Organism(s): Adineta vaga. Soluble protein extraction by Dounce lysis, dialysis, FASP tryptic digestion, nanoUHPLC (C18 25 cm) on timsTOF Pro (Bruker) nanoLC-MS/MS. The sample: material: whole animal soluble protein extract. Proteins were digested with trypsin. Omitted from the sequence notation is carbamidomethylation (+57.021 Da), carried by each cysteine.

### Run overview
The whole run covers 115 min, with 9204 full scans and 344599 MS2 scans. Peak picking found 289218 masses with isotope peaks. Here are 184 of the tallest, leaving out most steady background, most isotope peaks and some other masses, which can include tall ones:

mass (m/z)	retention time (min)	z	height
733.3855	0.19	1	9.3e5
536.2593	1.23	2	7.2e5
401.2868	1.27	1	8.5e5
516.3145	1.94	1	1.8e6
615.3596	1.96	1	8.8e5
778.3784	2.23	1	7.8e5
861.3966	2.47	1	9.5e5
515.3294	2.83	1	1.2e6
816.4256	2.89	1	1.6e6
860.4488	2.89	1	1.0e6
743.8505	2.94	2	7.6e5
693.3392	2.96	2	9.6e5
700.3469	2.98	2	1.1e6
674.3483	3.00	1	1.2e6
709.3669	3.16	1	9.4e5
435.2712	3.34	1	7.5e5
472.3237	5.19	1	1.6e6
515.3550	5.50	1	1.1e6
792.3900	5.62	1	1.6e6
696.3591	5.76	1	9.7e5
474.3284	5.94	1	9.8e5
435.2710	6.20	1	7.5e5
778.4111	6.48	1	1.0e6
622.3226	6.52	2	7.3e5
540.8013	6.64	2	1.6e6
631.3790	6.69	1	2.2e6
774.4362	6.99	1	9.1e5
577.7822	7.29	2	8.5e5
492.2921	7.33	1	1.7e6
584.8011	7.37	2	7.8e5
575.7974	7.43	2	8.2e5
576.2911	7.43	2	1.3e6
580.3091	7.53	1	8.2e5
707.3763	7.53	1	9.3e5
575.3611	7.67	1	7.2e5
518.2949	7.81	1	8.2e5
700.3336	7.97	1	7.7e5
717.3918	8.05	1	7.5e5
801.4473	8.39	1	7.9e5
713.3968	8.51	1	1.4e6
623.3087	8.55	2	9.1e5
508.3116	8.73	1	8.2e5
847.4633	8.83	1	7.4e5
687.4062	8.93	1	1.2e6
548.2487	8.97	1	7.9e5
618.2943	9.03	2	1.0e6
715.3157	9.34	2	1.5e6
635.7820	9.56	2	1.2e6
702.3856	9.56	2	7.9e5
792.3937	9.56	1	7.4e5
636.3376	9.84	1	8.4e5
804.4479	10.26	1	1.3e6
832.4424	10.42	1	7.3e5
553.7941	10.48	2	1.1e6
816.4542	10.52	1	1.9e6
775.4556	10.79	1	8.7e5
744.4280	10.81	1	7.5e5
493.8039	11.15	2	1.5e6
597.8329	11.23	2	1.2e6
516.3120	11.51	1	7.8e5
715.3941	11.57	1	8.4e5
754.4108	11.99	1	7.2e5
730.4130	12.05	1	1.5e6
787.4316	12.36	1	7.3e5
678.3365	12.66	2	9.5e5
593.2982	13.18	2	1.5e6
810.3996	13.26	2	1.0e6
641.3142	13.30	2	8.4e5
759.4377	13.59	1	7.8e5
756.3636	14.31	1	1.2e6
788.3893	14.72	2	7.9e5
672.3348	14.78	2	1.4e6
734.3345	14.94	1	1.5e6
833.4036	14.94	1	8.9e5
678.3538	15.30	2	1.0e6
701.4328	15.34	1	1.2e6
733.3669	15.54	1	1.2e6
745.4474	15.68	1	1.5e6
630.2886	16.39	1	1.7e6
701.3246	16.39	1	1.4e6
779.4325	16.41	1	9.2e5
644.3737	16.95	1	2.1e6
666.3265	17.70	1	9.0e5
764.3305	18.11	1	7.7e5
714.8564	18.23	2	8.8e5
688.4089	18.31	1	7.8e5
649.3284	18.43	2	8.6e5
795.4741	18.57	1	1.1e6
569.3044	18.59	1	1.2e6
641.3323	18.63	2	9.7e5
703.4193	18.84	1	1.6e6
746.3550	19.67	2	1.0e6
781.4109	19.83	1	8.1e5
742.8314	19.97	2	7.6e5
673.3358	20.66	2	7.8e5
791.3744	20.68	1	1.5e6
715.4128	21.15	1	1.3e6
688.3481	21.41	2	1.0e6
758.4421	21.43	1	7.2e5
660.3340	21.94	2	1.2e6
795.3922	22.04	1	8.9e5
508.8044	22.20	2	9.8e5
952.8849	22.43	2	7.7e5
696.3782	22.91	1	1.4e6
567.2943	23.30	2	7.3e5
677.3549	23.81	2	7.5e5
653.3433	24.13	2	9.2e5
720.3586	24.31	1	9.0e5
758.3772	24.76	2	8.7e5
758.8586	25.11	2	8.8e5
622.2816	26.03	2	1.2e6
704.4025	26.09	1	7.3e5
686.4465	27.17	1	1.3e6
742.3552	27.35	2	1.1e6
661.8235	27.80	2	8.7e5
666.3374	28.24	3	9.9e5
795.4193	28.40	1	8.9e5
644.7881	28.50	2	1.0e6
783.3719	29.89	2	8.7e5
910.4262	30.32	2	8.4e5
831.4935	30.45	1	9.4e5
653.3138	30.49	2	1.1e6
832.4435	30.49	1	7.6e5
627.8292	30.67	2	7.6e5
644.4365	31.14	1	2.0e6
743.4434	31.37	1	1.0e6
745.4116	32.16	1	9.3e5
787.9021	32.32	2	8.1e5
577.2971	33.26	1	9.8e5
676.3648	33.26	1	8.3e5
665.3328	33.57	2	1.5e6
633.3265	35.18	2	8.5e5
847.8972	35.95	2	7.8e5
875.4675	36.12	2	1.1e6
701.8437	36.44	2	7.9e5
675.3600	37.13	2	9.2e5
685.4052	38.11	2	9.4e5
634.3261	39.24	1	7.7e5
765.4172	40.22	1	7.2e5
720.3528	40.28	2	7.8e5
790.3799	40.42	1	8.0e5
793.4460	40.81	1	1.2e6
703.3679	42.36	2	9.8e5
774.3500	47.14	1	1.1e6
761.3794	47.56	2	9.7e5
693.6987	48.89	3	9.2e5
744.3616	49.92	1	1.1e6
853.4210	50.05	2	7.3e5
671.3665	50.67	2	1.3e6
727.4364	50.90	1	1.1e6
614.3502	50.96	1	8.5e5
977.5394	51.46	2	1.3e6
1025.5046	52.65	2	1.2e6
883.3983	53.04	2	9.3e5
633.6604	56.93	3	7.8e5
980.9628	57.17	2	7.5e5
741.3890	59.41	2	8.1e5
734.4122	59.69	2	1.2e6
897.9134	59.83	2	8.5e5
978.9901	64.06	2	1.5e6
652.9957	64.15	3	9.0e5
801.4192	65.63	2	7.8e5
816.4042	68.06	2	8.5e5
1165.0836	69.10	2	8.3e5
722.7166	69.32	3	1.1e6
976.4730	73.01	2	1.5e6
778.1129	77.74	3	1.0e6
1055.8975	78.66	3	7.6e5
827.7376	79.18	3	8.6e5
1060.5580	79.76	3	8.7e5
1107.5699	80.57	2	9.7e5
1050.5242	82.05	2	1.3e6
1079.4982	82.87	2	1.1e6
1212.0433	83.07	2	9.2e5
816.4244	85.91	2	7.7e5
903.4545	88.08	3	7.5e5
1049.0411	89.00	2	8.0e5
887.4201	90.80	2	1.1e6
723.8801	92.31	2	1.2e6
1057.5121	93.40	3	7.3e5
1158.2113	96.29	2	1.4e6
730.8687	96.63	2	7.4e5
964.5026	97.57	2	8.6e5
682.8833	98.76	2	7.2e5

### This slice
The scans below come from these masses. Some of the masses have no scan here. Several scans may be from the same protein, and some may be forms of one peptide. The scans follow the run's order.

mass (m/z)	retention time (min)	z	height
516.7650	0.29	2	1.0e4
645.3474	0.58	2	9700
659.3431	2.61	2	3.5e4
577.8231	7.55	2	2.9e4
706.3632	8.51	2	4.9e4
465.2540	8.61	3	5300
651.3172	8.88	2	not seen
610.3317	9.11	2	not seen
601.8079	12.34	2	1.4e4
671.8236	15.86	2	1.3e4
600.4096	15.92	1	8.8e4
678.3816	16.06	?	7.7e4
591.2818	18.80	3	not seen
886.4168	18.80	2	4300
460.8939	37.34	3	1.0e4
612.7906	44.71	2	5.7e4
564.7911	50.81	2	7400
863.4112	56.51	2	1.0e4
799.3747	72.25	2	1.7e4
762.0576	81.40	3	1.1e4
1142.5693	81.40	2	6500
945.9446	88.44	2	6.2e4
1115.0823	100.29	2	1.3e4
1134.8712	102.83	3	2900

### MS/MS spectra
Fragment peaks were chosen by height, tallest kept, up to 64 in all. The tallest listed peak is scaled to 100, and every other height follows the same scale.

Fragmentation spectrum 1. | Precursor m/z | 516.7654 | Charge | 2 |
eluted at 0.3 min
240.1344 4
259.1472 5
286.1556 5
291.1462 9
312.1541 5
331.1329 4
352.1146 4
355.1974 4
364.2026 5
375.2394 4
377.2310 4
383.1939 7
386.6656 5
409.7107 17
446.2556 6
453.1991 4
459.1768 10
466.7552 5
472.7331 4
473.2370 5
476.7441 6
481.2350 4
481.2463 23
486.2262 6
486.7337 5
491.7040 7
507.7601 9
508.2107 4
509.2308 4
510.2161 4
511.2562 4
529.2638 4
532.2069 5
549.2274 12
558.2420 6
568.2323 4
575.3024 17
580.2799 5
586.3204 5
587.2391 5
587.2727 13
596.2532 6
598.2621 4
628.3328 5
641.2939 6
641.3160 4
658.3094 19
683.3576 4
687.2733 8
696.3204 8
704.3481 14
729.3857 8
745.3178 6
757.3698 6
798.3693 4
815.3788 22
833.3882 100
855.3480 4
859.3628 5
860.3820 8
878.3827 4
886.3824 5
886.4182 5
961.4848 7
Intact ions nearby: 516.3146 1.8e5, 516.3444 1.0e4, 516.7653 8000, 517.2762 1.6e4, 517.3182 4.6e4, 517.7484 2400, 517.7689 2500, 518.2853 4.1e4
Candidates:
#1 AKEEEAVEK (high, 99%)
Ions assigned: 833.39 (y7); 481.25 (y8 2+); 815.38 (y7-H2O); 658.31 (b6); 575.30 (y5); 704.35 (y6); 587.27 (b5); 507.76 (precursor-H2O 2+); 961.48 (y8); 757.37 (b7); 446.26 (y4); 886.42 (b8); 312.15 (b3-NH3); 473.24 (y8-NH3 2+ isotope); 472.73 (y8-NH3 2+)

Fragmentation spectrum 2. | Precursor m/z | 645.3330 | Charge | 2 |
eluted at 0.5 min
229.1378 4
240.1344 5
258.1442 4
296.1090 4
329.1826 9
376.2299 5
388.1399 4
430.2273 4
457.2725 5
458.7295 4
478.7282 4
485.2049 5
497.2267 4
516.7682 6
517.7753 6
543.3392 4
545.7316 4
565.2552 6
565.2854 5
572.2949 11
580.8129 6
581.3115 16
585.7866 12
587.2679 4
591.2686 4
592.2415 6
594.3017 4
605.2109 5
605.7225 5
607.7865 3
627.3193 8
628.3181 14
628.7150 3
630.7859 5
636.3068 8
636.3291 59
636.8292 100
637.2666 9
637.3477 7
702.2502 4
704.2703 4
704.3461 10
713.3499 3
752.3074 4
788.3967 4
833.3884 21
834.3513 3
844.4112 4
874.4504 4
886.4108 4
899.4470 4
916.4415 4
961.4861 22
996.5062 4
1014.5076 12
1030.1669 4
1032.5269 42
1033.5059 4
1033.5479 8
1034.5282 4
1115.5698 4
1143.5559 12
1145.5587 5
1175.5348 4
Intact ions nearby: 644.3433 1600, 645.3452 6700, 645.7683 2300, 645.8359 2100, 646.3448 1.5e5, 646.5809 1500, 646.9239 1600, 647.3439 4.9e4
Against scan 1, the neutral mass is about 257.14 Da heavier. Shared peaks include scan 1's y6, y7 and y8. Moved by the same mass: scan 1's b5 to 844.41 (b7 here), b7 to 1014.51 (b9 here), b8 to 1143.56 (b10 here).
Candidates:
#1 EKAKEEEAVEK (high, 99%)
Ions assigned: 636.83 (precursor-NH3 2+); 636.33 (precursor-H2O 2+); 1032.53 (y9); 961.49 (y8); 833.39 (y7); 1014.51 (b9); 1143.56 (b10); 572.29 (y10-NH3 2+); 704.35 (y6); 329.18 (b3); 580.81 (y10 2+); 516.77 (y9 2+); 240.13 (b2-H2O); 457.27 (b4); 996.51 (b9-H2O); 844.41 (b7); 258.14 (b2)

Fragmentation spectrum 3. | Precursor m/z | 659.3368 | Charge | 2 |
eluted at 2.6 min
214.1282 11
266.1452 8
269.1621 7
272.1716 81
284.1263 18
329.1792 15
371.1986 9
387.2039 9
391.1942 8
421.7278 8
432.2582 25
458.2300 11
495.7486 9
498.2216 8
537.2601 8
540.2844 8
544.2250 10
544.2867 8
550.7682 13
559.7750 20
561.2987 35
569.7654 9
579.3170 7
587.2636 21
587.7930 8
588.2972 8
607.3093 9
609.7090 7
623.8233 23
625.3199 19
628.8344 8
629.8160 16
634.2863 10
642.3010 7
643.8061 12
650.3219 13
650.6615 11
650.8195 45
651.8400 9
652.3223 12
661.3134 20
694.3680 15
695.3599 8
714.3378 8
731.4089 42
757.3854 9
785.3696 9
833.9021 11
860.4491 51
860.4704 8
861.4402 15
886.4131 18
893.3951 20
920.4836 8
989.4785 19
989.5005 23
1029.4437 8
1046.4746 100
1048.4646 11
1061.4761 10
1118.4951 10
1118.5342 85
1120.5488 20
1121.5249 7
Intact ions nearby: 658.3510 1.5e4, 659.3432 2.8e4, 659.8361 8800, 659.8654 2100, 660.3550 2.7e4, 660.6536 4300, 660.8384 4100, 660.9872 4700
Relative to scan 1, this peptide measures about 285.14 Da heavier. Recurring here: that scan's b5, b7 and b8. Moved by the same mass, divided by the ion's charge: scan 1's y4 to 731.41 (y6 here), y5 to 860.45 (y7 here), y6 to 989.50 (y8 here), y7 to 1118.53 (y9 here), y8 2+ to 623.82 (y10 2+ here).
Candidates:
#1 AKEEEAVEKER (high, 99%)
Ions assigned: 1118.53 (y9); 860.45 (y7); 650.82 (precursor-NH3 2+); 731.41 (y6); 561.30 (y4); 432.26 (y3); 623.82 (y10 2+); 989.50 (y8); 587.26 (b5); 559.78 (y9 2+); 886.41 (b8); 329.18 (b3); 550.77 (y9-H2O 2+); 650.32 (precursor-H2O 2+); 458.23 (b4); 757.39 (b7); 421.73 (y7-H2O 2+)

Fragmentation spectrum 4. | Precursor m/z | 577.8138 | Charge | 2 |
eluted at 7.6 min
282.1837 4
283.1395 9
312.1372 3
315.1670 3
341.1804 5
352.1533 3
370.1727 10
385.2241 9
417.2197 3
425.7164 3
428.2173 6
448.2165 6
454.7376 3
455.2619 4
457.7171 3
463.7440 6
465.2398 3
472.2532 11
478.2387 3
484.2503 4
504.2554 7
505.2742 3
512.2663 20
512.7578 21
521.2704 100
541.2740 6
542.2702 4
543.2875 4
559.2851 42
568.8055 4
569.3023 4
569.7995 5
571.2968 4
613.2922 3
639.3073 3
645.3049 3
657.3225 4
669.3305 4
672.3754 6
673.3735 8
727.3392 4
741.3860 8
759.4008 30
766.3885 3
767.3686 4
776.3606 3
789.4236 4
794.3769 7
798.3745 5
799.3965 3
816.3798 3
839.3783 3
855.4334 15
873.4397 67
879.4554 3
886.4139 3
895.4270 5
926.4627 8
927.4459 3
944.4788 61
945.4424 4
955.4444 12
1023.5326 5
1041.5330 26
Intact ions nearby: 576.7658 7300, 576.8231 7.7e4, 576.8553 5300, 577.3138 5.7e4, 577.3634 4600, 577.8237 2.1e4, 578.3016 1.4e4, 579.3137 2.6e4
Candidates:
#1 IPANSISSHTK (high, 99%)
Ions assigned: 521.27 (y10 2+); 873.44 (y8); 944.48 (y9); 559.29 (y5); 759.40 (y7); 1041.53 (y10); 512.76 (y10-NH3 2+); 512.27 (y10-H2O 2+); 855.43 (y8-H2O); 472.25 (y4); 370.17 (internal-PANS); 283.14 (internal-PAN); 385.22 (y3); 926.46 (y9-H2O); 741.39 (y7-H2O); 672.38 (y6); 463.74 (y9-H2O 2+); 428.22 (y8-H2O 2+); 541.27 (y5-H2O); 1023.53 (y10-H2O); 569.80 (precursor-NH3 2+ isotope); 282.18 (b3); 569.30 (precursor-NH3 2+); 568.81 (precursor-H2O 2+); 465.24 (b5-H2O); 315.17 (internal-NSI); 927.45 (y9-NH3)

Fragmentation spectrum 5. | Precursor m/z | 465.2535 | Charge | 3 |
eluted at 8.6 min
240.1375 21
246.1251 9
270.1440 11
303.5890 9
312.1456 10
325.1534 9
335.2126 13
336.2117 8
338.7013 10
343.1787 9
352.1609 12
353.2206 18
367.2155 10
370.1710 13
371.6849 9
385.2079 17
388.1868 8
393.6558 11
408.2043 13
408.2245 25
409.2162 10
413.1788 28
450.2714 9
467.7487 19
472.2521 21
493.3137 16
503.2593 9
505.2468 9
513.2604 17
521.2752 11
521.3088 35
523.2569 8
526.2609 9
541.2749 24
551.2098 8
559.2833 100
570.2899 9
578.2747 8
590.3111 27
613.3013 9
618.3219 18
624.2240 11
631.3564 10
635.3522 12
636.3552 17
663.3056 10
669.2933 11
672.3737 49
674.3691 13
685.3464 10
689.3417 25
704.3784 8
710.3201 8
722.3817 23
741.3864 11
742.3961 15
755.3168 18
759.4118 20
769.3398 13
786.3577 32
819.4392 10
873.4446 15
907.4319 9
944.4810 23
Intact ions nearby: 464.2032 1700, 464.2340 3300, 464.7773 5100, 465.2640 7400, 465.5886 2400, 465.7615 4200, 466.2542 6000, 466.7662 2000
Against scan 4, this peptide measures about 239.13 Da heavier. Shared peaks include that scan's y4, y5, y6, y8, y9 and y10 2+. Shifted by that mass: that scan's b3 to 521.31 (b5 here).
Candidates:
#1 (-18.01)-EKIPANSISSHTK (medium, 70%)
#2 something else (very low, 30%)
Ions assigned: 559.28 (y5); 672.37 (y6); 521.31 (b5); 413.18 (internal-SSHT); 541.27 (y5-H2O); 722.38 (b7); 944.48 (y9); 472.25 (y4); 240.14 (b2); 353.22 (b3); 618.32 (b6-NH3); 493.31 (a5); 873.44 (y8); 335.21 (b3-H2O); 370.17 (internal-PANS); 635.35 (b6); 741.39 (y7-H2O); 521.28 (y10 2+); 371.68 (y7-NH3 2+); 450.27 (b4); 570.29 (internal-PANSIS); 704.38 (b7-H2O)

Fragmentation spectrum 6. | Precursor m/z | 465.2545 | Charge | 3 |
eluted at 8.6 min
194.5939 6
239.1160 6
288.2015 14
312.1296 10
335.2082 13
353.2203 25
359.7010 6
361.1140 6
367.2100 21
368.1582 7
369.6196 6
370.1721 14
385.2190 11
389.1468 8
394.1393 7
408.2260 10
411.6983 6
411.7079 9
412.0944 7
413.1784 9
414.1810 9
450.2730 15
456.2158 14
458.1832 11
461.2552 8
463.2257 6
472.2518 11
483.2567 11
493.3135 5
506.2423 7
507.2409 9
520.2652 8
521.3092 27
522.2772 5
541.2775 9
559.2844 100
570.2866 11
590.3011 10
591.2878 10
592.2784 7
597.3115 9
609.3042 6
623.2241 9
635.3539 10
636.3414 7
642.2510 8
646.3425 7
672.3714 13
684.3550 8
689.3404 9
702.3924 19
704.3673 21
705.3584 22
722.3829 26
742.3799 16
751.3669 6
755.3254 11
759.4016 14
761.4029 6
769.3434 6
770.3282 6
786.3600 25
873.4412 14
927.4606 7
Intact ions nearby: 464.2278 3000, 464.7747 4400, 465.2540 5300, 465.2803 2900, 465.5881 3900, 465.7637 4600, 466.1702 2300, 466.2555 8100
Against scan 4, the neutral mass is about 239.13 Da heavier. Recurring here: that scan's y3, y4, y5, y6, y7 and y8. Shifted by that mass: that scan's b3 to 521.31 (b5 here).
Candidates:
#1 (-18.01)-EKIPANSISSHTK (medium, 70%)
#2 something else (very low, 30%)
Ions assigned: 559.28 (y5); 521.31 (b5); 722.38 (b7); 353.22 (b3); 705.36 (b7-NH3); 367.21 (y3-H2O); 704.37 (b7-H2O); 742.38 (y7-NH3); 450.27 (b4); 873.44 (y8); 370.17 (internal-PANS); 759.40 (y7); 335.21 (b3-H2O); 672.37 (y6); 570.29 (internal-PANSIS); 472.25 (y4); 483.26 (internal-PANSI); 385.22 (y3); 635.35 (b6); 312.13 (internal-SSH); 413.18 (internal-SSHT); 541.28 (y5-H2O); 927.46 (y9-NH3); 239.12 (internal-HT); 493.31 (a5)

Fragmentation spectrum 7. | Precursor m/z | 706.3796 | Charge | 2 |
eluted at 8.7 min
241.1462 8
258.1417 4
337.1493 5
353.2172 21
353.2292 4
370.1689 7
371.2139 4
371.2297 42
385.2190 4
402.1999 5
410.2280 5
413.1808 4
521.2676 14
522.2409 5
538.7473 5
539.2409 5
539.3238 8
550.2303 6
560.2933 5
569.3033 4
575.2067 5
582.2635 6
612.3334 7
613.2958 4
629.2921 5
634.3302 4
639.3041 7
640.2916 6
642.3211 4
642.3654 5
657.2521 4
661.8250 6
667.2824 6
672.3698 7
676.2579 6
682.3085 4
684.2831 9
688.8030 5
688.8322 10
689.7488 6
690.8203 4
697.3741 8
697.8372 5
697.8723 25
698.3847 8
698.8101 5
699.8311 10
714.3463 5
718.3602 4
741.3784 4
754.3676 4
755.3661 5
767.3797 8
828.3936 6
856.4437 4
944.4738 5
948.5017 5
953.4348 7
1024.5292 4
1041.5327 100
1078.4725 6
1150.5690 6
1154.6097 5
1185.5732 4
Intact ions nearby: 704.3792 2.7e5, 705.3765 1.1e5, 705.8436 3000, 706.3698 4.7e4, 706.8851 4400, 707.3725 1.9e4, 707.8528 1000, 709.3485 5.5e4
Against scan 4, this peptide measures about 257.13 Da heavier. The peaks in common include scan 4's y3, y6, y9, y10 and y10 2+. Shifted by that mass: scan 4's b3 to 539.32 (b5 here).
Candidates:
#1 EKIPANSISSHTK (high, 99%)
Ions assigned: 1041.53 (y10); 371.23 (b3); 697.87 (precursor-NH3 2+); 353.22 (b3-H2O); 521.27 (y10 2+); 539.32 (b5); 697.37 (precursor-H2O 2+); 672.37 (y6); 370.17 (internal-PANS); 402.20 (internal-NSIS); 944.47 (y9); 1154.61 (y11); 385.22 (y3); 413.18 (internal-SSHT); 569.30 (y11-NH3 2+); 258.14 (b2); 741.38 (y7-H2O)

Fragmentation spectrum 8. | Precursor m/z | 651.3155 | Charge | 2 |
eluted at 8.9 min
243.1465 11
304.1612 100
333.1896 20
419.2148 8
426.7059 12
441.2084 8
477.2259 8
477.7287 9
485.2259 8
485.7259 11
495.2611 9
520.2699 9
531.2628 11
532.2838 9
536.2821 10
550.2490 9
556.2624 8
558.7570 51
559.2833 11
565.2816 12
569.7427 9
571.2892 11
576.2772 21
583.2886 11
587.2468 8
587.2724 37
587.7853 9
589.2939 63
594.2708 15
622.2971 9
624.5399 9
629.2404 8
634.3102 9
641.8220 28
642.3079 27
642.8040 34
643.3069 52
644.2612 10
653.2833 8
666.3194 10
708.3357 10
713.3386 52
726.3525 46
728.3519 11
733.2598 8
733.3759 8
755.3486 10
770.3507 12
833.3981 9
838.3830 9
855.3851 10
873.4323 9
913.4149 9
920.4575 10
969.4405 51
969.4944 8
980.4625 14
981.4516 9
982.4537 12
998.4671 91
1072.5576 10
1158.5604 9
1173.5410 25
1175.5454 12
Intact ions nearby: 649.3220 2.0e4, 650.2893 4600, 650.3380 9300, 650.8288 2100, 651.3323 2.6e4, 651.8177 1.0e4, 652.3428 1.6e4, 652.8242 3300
Candidates:
#1 KGFGGEHGIDER (high, 99%)
Ions assigned: 304.16 (y2); 998.47 (b10); 589.29 (y5); 713.34 (b7); 643.31 (precursor-NH3 2+ isotope); 969.44 (y9); 558.76 (y10 2+); 726.35 (y6); 587.27 (y11 2+); 642.80 (precursor-NH3 2+); 642.31 (precursor-H2O 2+); 1173.54 (y11); 576.28 (b6); 333.19 (b3); 980.46 (b10-H2O); 770.35 (b8); 571.29 (y5-H2O); 855.39 (y7); 708.34 (y6-H2O); 838.38 (y7-NH3); 981.45 (b10-NH3); 550.25 (y10-NH3 2+); 485.23 (y9 2+)

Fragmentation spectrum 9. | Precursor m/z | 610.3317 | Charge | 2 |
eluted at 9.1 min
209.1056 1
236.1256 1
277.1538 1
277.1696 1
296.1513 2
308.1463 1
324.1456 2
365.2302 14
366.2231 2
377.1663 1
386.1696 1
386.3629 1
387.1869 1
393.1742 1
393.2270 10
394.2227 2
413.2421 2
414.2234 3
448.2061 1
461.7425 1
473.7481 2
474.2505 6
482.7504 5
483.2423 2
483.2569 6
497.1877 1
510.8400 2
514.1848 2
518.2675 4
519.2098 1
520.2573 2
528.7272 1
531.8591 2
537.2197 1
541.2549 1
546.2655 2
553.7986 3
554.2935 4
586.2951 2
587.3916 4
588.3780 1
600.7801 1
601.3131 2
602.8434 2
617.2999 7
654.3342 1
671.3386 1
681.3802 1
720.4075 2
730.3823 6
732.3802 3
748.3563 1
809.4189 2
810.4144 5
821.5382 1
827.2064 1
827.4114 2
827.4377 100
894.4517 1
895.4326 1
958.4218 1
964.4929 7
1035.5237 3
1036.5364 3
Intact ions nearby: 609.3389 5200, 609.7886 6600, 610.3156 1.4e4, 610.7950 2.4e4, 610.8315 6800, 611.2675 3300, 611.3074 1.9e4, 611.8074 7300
Candidates:
#1 IAAHPLAQNER (high, 99%)
Ions assigned: 827.44 (y7); 365.23 (a4); 393.23 (b4); 617.30 (y5); 964.49 (y8); 730.38 (y6); 482.75 (y8 2+); 810.41 (y7-NH3); 518.27 (y9 2+); 414.22 (y7 2+); 553.80 (y10 2+); 1035.52 (y9); 473.75 (y8-H2O 2+); 809.42 (y7-H2O); 546.27 (y4)

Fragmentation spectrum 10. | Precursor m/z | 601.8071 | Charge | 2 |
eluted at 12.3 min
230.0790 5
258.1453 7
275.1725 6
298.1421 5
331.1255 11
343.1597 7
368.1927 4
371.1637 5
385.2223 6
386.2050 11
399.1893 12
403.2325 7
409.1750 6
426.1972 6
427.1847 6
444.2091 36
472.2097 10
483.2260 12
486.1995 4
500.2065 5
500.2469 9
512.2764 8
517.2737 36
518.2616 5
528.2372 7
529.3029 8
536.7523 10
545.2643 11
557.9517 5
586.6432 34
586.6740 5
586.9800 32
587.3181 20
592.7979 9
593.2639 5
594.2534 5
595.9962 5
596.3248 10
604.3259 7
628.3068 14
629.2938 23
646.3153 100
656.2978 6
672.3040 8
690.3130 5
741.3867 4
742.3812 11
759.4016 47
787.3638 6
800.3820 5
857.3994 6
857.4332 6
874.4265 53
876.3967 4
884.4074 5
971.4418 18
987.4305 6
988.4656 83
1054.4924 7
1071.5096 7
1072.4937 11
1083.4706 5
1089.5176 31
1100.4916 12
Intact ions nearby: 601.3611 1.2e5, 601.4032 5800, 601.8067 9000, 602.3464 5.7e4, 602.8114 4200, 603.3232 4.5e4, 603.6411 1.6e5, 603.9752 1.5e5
Candidates:
#1 LTNDIENQQK (high, 99%)
Ions assigned: 646.32 (y5); 988.47 (y8); 874.43 (y7); 759.40 (y6); 517.27 (y4); 444.21 (b4); 1089.52 (y9); 629.29 (y5-NH3); 971.44 (y8-NH3); 628.31 (y5-H2O); 331.13 (internal-TND); 545.26 (y9 2+); 1072.49 (y9-NH3); 386.21 (y3-NH3); 742.38 (y6-NH3); 536.75 (y9-NH3 2+); 592.80 (precursor-H2O 2+); 500.25 (y4-NH3); 1071.51 (y9-H2O); 258.15 (y2-NH3); 343.16 (internal-NDI); 403.23 (y3); 857.40 (y7-NH3); 385.22 (y3-H2O); 427.18 (b4-NH3); 275.17 (y2); 426.20 (b4-H2O); 800.38 (b7); 230.08 (internal-ND); 741.39 (y6-H2O)

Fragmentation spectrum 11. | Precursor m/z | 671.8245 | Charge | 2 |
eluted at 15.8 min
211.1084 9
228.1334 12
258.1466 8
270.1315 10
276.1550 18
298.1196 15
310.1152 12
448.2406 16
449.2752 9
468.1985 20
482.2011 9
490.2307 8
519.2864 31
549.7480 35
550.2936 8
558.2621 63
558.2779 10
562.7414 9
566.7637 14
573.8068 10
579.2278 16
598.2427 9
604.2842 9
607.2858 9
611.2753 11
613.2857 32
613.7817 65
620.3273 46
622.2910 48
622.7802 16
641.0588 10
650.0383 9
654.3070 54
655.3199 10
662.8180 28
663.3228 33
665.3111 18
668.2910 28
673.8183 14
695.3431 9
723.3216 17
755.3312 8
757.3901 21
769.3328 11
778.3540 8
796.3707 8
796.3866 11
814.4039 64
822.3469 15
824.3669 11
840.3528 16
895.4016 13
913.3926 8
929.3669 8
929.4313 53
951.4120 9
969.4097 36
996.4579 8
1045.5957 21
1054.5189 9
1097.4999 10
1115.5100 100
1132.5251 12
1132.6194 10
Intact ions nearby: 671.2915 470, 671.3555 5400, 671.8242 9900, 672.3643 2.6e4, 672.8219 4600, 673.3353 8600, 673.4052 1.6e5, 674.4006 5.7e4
Candidates:
#1 VQWDGHTATAEK (high, 99%)
Ions assigned: 1115.51 (y10); 613.78 (y11-NH3 2+); 814.40 (y8); 558.26 (y10 2+); 929.43 (y9); 622.29 (y11 2+); 620.33 (y6); 549.75 (y10-NH3 2+); 663.32 (precursor-NH3 2+); 613.29 (y11-H2O 2+); 519.29 (y5); 662.82 (precursor-H2O 2+); 757.39 (y7); 276.16 (y2); 723.32 (b6); 448.24 (y4); 895.40 (b8); 310.12 (internal-DGH); 228.13 (b2); 824.37 (b7); 796.39 (y8-H2O); 1097.50 (y10-H2O); 211.11 (b2-NH3); 796.37 (a7); 996.46 (b9); 258.15 (y2-H2O)

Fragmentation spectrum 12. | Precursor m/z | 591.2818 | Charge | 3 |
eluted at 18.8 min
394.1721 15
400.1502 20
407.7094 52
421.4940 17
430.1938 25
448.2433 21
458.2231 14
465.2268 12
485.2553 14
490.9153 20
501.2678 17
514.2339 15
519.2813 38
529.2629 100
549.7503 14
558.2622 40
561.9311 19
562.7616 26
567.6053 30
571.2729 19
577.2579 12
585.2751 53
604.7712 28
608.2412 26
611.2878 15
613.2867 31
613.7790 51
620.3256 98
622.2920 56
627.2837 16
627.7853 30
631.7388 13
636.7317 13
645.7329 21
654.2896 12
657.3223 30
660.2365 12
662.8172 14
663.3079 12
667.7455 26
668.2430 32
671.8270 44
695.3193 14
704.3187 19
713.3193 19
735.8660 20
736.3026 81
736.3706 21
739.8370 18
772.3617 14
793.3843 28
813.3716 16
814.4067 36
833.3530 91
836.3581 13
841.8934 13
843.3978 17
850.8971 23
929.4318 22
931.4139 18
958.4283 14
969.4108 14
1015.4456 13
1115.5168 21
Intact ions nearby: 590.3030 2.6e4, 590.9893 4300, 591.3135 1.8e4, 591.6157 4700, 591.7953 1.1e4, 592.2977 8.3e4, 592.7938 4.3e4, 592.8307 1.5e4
Compared with scan 11, the neutral mass is about 429.19 Da heavier. The peaks in common include that scan's y4, y5, y6, y8, y9, y10, y10 2+ and y11 2+. Moved by the same mass: scan 11's b2 to 657.32 (b6 here).
Candidates:
#1 ADDKVQWDGHTATAEK (high, 99%)
Ions assigned: 529.26 (b5); 620.33 (y6); 622.29 (y11 2+); 585.28 (precursor-H2O 3+); 407.71 (y8 2+); 613.78 (y11-NH3 2+); 671.83 (y12 2+); 558.26 (y10 2+); 519.28 (y5); 814.41 (y8); 613.29 (y11-H2O 2+); 657.32 (b6); 567.61 (y15 3+); 793.38 (y14 2+); 430.19 (b4); 850.90 (y15 2+); 929.43 (y9); 736.37 (y13 2+ isotope); 448.24 (y4); 1115.52 (y10); 490.92 (y13 3+); 735.87 (y13 2+); 704.32 (b13-H2O 2+); 713.32 (b13 2+); 739.84 (b14-H2O 2+); 501.27 (y5-H2O); 843.40 (b7); 627.28 (b11 2+); 813.37 (b15 2+); 662.82 (y12-H2O 2+); 549.75 (y10-NH3 2+); 958.43 (b8); 458.22 (internal-DDKV); 841.89 (y15-H2O 2+); 1015.45 (b9); 465.23 (y9 2+); 654.29 (b12-NH3 2+); 663.31 (y12-NH3 2+)

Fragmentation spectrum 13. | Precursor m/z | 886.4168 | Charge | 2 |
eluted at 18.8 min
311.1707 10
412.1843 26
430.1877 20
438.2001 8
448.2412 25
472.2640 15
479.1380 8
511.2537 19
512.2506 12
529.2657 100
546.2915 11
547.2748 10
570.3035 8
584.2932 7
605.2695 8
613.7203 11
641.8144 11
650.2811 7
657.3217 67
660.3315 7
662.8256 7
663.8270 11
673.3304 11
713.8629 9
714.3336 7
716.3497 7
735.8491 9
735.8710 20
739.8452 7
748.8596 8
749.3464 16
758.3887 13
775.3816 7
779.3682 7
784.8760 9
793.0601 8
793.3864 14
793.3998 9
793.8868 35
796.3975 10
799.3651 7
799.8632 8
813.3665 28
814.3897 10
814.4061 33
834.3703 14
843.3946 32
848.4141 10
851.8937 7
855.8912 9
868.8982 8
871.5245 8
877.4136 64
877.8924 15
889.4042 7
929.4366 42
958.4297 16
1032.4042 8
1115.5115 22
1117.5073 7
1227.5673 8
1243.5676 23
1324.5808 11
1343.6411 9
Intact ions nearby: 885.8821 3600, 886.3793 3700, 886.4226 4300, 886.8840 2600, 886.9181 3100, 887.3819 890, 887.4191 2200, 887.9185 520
The same neutral mass as scan 12, in a different charge state and at about the same time. Recurring here: scan 12's b8, b15 2+, y4, y8, y9, y10, y13 2+ and y14 2+.
Candidates:
#1 ADDKVQWDGHTATAEK (high, 99%)
Ions assigned: 529.27 (b5); 657.32 (b6); 877.41 (precursor-H2O 2+); 929.44 (y9); 814.41 (y8); 843.39 (b7); 813.37 (b15 2+); 412.18 (b4-H2O); 448.24 (y4); 1243.57 (y11); 1115.51 (y10); 430.19 (b4); 735.87 (y13 2+); 511.25 (b5-H2O); 958.43 (b8); 877.89 (precursor-NH3 2+); 793.39 (y14 2+); 1324.58 (b12); 796.40 (y8-H2O); 784.88 (y14-NH3 2+); 739.85 (b14-H2O 2+); 662.83 (y12-H2O 2+)

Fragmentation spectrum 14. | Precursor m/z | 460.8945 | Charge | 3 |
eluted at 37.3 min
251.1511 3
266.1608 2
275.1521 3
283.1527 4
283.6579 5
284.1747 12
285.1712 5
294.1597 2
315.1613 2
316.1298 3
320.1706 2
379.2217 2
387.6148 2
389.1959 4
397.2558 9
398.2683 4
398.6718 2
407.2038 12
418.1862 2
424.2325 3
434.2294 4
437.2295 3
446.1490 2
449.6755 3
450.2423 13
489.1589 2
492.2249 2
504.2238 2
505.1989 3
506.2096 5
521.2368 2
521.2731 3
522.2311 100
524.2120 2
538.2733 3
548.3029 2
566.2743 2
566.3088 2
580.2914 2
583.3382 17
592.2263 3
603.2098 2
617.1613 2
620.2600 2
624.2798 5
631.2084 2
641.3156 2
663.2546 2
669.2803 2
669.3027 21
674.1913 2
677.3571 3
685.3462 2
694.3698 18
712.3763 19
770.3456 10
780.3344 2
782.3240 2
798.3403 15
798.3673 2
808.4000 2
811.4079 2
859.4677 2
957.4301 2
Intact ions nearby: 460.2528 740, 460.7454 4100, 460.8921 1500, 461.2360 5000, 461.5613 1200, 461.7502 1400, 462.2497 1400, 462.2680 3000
Candidates:
#1 RYSDFEWLHK (high, 99%)
Ions assigned: 522.23 (b4); 669.30 (b5); 712.38 (y5); 694.37 (y5-H2O); 583.34 (y4); 798.34 (b6); 407.20 (b3); 284.17 (y2); 770.35 (a6); 397.26 (y3); 283.66 (y4-NH3 2+); 389.20 (b3-H2O); 251.15 (internal-LH); 505.20 (b4-NH3); 316.13 (internal-EW); 437.23 (internal-WLH); 266.16 (y2-H2O); 504.22 (b4-H2O); 320.17 (b2); 566.27 (internal-EWLH); 780.33 (b6-H2O); 566.31 (y4-NH3)

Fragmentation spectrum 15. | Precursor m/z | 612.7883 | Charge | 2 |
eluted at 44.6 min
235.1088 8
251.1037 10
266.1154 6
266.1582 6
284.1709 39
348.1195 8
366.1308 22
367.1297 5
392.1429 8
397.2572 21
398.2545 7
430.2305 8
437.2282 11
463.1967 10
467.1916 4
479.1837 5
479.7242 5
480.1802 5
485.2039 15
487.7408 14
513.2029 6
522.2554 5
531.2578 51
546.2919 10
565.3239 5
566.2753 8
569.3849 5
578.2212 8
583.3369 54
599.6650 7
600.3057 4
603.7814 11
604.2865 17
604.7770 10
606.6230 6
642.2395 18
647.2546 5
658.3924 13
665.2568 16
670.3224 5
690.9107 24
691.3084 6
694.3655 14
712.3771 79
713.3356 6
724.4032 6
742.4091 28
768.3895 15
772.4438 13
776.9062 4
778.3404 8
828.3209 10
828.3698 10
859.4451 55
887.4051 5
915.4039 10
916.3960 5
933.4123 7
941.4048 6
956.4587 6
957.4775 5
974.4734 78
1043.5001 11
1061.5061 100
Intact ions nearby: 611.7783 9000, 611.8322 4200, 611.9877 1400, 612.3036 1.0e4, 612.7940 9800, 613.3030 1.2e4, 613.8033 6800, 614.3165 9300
Against scan 14, this peptide measures about 156.10 Da lighter. The peaks in common include scan 14's y2, y3, y4 and y5. Shifted by that mass: that scan's b3 to 251.10 (b2 here), b4 to 366.13 (b3 here), b5 to 513.20 (b4 here), b6 to 642.24 (b5 here).
Candidates:
#1 YSDFEWLHK (high, 99%)
Ions assigned: 1061.51 (y8); 712.38 (y5); 974.47 (y7); 859.45 (y6); 583.34 (y4); 531.26 (y8 2+); 284.17 (y2); 366.13 (b3); 397.26 (y3); 642.24 (b5); 485.20 (a4); 487.74 (y7 2+); 694.37 (y5-H2O); 1043.50 (y8-H2O); 437.23 (internal-WLH); 603.78 (precursor-H2O 2+); 251.10 (b2); 463.20 (internal-FEW); 828.32 (b6); 348.12 (b3-H2O); 392.14 (internal-DFE); 430.23 (y6 2+); 566.28 (internal-EWLH); 578.22 (internal-DFEW); 513.20 (b4); 941.40 (b7); 956.46 (y7-H2O); 522.26 (y8-H2O 2+); 565.32 (y4-H2O)

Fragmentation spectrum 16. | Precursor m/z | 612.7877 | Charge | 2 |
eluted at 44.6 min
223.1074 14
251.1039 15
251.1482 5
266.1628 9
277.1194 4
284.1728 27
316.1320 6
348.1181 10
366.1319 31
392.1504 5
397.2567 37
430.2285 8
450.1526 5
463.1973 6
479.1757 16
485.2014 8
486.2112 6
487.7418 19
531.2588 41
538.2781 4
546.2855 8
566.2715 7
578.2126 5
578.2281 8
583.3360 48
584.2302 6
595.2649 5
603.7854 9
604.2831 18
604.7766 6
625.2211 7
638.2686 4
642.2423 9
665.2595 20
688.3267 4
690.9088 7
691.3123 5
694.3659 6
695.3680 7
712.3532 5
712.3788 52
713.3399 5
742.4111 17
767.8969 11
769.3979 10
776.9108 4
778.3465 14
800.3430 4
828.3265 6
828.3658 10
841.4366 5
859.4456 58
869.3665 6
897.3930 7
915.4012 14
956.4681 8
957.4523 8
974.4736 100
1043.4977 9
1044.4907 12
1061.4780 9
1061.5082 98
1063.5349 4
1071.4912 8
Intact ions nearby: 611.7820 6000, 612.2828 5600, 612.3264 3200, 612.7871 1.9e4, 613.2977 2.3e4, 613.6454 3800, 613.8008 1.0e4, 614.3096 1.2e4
Same precursor as scan 15 and at about the same time. Recurring here: that scan's y4, y5, y6, y6 2+, y7, y7 2+, y8 and y8 2+.
Candidates:
#1 YSDFEWLHK (high, 99%)
Ions assigned: 974.47 (y7); 1061.51 (y8); 859.45 (y6); 712.38 (y5); 583.34 (y4); 531.26 (y8 2+); 397.26 (y3); 366.13 (b3); 284.17 (y2); 487.74 (y7 2+); 604.28 (precursor-NH3 2+); 479.18 (internal-SDFE); 251.10 (b2); 223.11 (a2); 1044.49 (y8-NH3); 348.12 (b3-H2O); 1043.50 (y8-H2O); 603.79 (precursor-H2O 2+); 642.24 (b5); 266.16 (y2-H2O); 578.23 (internal-DFEW); 430.23 (y6 2+); 957.45 (y7-NH3); 956.47 (y7-H2O); 566.27 (internal-EWLH); 694.37 (y5-H2O); 828.33 (b6); 316.13 (internal-EW); 463.20 (internal-FEW); 841.44 (y6-H2O); 277.12 (internal-FE)

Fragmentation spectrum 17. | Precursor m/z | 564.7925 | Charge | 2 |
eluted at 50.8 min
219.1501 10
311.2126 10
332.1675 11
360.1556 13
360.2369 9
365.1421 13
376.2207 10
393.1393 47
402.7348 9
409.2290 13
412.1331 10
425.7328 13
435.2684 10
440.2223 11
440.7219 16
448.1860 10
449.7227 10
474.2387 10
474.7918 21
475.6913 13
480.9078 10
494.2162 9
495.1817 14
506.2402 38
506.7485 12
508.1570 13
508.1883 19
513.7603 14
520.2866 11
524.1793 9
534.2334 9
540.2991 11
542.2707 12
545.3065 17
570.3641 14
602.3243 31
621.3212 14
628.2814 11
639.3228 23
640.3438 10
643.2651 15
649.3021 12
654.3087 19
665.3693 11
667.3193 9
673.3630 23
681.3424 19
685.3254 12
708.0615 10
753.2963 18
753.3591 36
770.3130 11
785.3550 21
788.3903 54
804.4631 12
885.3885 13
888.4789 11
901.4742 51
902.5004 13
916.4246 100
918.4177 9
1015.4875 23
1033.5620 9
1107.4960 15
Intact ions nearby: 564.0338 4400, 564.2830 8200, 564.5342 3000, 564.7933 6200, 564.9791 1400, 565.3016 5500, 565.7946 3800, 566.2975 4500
Candidates:
#1 LVYNDMFVK (medium, 75%)
#2 something else (very low, 25%)
Ions assigned: 916.42 (y7); 753.36 (y6); 639.32 (y5); 1015.49 (y8); 376.22 (b3)

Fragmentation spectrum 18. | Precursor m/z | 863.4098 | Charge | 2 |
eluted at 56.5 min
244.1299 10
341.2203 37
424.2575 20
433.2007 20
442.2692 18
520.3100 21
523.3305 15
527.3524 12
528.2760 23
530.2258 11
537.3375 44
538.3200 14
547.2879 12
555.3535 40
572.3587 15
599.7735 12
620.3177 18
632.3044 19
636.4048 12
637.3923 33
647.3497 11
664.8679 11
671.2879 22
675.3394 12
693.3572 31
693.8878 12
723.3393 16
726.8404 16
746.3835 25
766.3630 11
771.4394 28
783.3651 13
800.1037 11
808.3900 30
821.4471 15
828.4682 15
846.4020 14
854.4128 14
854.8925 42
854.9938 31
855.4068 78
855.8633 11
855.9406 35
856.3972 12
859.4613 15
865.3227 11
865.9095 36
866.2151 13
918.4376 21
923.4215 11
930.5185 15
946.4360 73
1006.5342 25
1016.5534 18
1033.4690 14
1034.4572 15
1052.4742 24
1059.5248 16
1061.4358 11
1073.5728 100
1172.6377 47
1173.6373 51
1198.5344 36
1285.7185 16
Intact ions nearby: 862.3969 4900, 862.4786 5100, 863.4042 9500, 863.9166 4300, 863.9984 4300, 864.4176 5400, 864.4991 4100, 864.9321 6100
Candidates:
#1 KDNGLFQDDFIEER (high, 99%)
Ions assigned: 854.89 (precursor-NH3 2+); 1198.53 (y9); 693.36 (y5); 808.39 (y6); 528.28 (b5); 918.44 (b8); 433.20 (y3); 1034.46 (y8-NH3); 1033.47 (b9); 854.41 (precursor-H2O 2+); 599.77 (y9 2+); 675.34 (b6); 923.42 (y7); 647.35 (a6); 244.13 (b2)

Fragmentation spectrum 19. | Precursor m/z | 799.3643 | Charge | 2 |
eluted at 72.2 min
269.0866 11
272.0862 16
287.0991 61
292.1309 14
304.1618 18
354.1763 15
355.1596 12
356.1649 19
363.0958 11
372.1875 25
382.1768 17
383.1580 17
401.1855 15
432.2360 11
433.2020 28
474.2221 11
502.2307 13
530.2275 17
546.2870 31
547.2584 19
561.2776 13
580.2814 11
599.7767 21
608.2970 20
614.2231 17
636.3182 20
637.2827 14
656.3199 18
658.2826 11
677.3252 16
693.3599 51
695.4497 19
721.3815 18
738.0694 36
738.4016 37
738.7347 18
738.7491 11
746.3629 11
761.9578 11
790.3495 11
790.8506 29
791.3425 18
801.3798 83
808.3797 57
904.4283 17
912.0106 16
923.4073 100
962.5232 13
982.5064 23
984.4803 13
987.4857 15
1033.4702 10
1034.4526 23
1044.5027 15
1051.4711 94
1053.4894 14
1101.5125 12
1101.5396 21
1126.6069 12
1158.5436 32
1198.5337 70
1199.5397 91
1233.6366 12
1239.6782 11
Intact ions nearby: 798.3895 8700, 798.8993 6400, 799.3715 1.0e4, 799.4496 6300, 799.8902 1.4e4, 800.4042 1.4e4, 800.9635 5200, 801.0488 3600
Against scan 18, the neutral mass is about 128.09 Da lighter. The peaks in common include that scan's y3, y5, y6, y7, y9 and y9 2+. Shifted by that mass: scan 18's b6 to 547.26 (b5 here), b8 to 790.35 (b7 here).
Candidates:
#1 DNGLFQDDFIEER (high, 99%)
Ions assigned: 923.41 (y7); 1051.47 (y8); 1199.54 (y9 isotope); 1198.53 (y9); 287.10 (b3); 808.38 (y6); 693.36 (y5); 546.29 (y4); 790.85 (precursor-NH3 2+); 433.20 (y3); 1034.45 (y8-NH3); 599.78 (y9 2+); 547.26 (b5); 791.34 (y6-NH3); 304.16 (y2); 656.32 (y10 2+); 383.16 (b4-NH3); 382.18 (b4-H2O); 530.23 (b5-NH3); 790.35 (b7); 269.09 (b3-H2O); 658.28 (b6-NH3); 1033.47 (y8-H2O)
Apparently also in the isolation window: IVIIGGGPCGLGAAWR/2 at m/z 798.94, with 432.24 (y3); 987.49 (y9); 1044.50 (y10); 1158.54 (y12)

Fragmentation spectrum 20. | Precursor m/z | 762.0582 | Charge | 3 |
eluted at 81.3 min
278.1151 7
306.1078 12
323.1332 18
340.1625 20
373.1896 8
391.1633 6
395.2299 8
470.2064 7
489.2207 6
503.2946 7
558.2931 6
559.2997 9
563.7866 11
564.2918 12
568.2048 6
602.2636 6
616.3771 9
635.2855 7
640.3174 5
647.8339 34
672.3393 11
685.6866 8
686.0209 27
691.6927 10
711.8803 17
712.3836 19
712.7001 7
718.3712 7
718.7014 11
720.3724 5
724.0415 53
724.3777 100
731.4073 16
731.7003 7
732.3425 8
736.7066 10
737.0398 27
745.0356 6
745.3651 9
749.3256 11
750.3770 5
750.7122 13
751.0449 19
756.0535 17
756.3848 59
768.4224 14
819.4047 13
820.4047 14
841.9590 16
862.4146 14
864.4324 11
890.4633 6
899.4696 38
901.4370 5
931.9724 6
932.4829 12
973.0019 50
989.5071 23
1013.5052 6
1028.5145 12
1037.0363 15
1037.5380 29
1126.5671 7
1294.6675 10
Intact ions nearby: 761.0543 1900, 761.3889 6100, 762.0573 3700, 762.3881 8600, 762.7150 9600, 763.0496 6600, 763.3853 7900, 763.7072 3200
Candidates:
#1 NPQFDFLKPAHGLFNYFTK (high, 99%)
Ions assigned: 724.38 (b13-H2O 2+); 756.38 (precursor-NH3 3+); 724.04 (y18 3+); 973.00 (y16 2+); 899.47 (y15 2+); 647.83 (y11 2+); 1037.54 (y17 2+ isotope); 989.51 (y8); 340.16 (b3); 712.38 (y12 2+ isotope); 323.13 (b3-NH3); 756.05 (precursor-H2O 3+); 711.88 (y12 2+); 841.96 (y14 2+); 1037.04 (y17 2+); 768.42 (y13 2+); 862.41 (b7); 820.40 (y6 isotope); 819.40 (y6); 564.29 (y9 2+ isotope); 1028.51 (y17-NH3 2+); 932.48 (y7); 563.79 (y9 2+); 672.34 (y5); 749.33 (b6); 1294.67 (y11); 691.69 (y17 3+); 373.19 (internal-PQF); 395.23 (y3); 470.21 (b4-NH3); 1126.57 (y9); 635.29 (internal-PQFDF); 278.12 (internal-NY); 391.16 (internal-QFD); 602.26 (b5); 558.29 (y4); 890.46 (y15-H2O 2+)

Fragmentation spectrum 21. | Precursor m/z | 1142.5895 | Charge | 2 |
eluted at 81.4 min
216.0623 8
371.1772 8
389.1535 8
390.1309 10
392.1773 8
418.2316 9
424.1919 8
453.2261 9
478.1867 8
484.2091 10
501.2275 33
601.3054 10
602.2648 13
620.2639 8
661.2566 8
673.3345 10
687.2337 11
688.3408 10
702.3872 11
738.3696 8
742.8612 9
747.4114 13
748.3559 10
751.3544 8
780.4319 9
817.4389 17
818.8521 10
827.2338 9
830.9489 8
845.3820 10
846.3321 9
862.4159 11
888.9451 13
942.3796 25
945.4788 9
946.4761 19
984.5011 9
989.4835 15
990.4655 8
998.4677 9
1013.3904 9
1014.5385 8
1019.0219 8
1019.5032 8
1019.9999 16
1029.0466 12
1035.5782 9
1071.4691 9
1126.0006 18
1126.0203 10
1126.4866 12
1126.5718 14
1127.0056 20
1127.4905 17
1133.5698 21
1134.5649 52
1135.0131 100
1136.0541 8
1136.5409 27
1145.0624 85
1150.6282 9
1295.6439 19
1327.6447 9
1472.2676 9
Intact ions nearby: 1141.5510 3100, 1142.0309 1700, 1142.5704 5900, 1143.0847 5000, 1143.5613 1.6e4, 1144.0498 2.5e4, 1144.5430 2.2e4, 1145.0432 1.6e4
Same neutral mass as scan 20, in a different charge state and at about the same time. Recurring here: scan 20's b5, b7 and y9.
Candidates:
#1 NPQFDFLKPAHGLFNYFTK (fairly high, 90%)
Ions assigned: 1133.57 (precursor-H2O 2+); 1295.64 (b11); 1126.57 (y9); 602.26 (b5); 862.42 (b7); 845.38 (b7-NH3); 945.48 (b16 2+); 1019.02 (b17 2+)

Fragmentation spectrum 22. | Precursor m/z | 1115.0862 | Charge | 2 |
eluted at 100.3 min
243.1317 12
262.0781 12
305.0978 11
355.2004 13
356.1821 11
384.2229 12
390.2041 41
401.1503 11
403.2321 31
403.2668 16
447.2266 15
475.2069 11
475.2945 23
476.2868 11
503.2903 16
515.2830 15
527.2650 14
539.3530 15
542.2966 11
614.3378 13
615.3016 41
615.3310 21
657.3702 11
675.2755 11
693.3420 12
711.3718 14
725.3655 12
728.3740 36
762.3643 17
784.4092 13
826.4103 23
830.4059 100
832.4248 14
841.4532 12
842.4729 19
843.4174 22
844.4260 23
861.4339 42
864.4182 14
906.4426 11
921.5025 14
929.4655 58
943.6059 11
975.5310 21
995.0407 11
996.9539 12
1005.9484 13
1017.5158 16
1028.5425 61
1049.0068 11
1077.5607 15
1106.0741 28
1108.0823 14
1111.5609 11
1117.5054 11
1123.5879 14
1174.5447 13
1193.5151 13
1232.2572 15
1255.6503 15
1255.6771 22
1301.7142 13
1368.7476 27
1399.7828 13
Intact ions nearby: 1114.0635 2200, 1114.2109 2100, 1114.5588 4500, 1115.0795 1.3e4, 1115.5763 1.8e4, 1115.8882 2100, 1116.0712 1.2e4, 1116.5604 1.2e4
Candidates:
#1 LEFLGDSVLNLVVSEYLYR (fairly high, 90%)
Ions assigned: 830.41 (y6); 1028.54 (y8); 929.47 (y7); 861.43 (b8); 390.20 (b3); 1106.07 (precursor-H2O 2+); 1368.75 (y11); 844.43 (b8-H2O isotope); 475.29 (a4); 843.42 (b8-H2O); 1255.68 (y10); 762.36 (b7); 503.29 (b4); 447.23 (internal-EFLG); 614.34 (y4); 1399.78 (b13); 725.37 (y5-H2O); 243.13 (b2); 542.30 (b5-H2O)

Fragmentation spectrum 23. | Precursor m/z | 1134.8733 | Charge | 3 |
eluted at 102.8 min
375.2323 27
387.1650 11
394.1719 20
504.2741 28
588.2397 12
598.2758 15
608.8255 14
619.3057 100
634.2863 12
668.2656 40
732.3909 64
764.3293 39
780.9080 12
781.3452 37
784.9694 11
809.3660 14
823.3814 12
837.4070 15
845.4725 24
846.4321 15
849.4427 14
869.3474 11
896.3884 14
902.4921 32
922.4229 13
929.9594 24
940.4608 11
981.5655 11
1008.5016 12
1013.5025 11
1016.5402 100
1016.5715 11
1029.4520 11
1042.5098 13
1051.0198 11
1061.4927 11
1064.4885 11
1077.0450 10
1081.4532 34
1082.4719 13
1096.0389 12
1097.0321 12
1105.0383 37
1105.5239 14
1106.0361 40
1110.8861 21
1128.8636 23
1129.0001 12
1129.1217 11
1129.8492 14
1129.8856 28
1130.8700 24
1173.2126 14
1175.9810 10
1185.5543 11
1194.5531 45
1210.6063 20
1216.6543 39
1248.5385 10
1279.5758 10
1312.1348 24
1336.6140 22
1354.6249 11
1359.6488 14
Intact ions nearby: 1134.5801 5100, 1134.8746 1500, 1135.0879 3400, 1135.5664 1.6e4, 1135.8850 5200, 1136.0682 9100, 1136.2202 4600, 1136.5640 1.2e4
Candidates:
#1 DFNQYLNDAIADFSVENTESLNGLLDELSR (fairly high, 90%)
Ions assigned: 1016.54 (y9); 619.31 (y5); 732.39 (y6); 1194.55 (b10); 668.27 (b5); 764.33 (b6-NH3); 1216.65 (y11); 1105.04 (y20 2+); 781.35 (b6); 1081.45 (b9); 902.49 (y8); 504.27 (y4); 375.23 (y3); 929.96 (y17-NH3 2+); 845.47 (y7); 1128.86 (precursor-H2O 3+); 1359.65 (y25-NH3 2+); 608.83 (y11 2+); 780.91 (y14 2+); 1096.04 (y20-H2O 2+); 1248.54 (b11-NH3)

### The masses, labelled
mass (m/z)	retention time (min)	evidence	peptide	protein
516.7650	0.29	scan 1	AKEEEAVEK	Splicing factor 3A subunit 1 (A0A814ZP21)
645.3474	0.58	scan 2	EKAKEEEAVEK	a variant or close relative of Splicing factor 3A subunit 1 (A0A814ZP21)
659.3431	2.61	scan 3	AKEEEAVEKER	Splicing factor 3A subunit 1 (A0A814ZP21)
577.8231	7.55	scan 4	IPANSISSHTK	Splicing factor 3A subunit 1 (A0A814ZP21)
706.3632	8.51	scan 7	EKIPANSISSHTK	Splicing factor 3A subunit 1 (A0A814ZP21)
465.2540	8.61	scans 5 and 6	(-18.01)-EKIPANSISSHTK (uncertain)	Splicing factor 3A subunit 1 (A0A814ZP21), if the peptide is right
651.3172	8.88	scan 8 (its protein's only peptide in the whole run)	KGFGGEHGIDER	Uncharacterized protein (A0A814PEX1) (rests on one peptide)
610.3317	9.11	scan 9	IAAHPLAQNER	a variant or close relative of Sorting nexin-3 (A0A816A462)
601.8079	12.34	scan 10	LTNDIENQQK	a variant or close relative of Splicing factor 3A subunit 1 (A0A814ZP21)
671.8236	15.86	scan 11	VQWDGHTATAEK	Splicing factor 3A subunit 1 (A0A814ZP21)
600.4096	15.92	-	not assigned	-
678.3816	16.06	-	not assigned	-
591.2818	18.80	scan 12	ADDKVQWDGHTATAEK	Splicing factor 3A subunit 1 (A0A814ZP21)
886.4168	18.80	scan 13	ADDKVQWDGHTATAEK	Splicing factor 3A subunit 1 (A0A814ZP21)
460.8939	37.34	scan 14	RYSDFEWLHK	Sorting nexin-3 (A0A816A462)
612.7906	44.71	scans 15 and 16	YSDFEWLHK	Sorting nexin-3 (A0A816A462)
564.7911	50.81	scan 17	LVYNDMFVK (uncertain)	Splicing factor 3A subunit 1 (A0A814ZP21), if the peptide is right
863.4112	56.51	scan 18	KDNGLFQDDFIEER	Sorting nexin-3 (A0A816A462)
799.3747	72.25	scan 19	DNGLFQDDFIEER	Sorting nexin-3 (A0A816A462)
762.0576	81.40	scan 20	NPQFDFLKPAHGLFNYFTK	Splicing factor 3A subunit 1 (A0A814ZP21)
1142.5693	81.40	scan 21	NPQFDFLKPAHGLFNYFTK	Splicing factor 3A subunit 1 (A0A814ZP21)
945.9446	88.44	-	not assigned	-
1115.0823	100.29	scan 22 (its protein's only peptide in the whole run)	LEFLGDSVLNLVVSEYLYR	RNase III domain-containing protein (A0A814R4C6) (rests on one peptide)
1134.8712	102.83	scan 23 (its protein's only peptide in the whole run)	DFNQYLNDAIADFSVENTESLNGLLDELSR	Uncharacterized protein (A0A815TE08) (rests on one peptide)

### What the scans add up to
- Scans 1, 2, 3, 4, 7, 10, 11, 12, 13, 20 and 21: 9 peptides of Splicing factor 3A subunit 1 (BJG266_LOCUS29430, A0A814ZP21, Adineta steineri) or of its close relatives. Scans 5, 6 and 17 may belong here too.
- Scans 9, 14, 15, 16, 18 and 19: 5 peptides of Sorting nexin-3 (EDS130_LOCUS31315, A0A816A462, Adineta ricciae) or of its close relatives.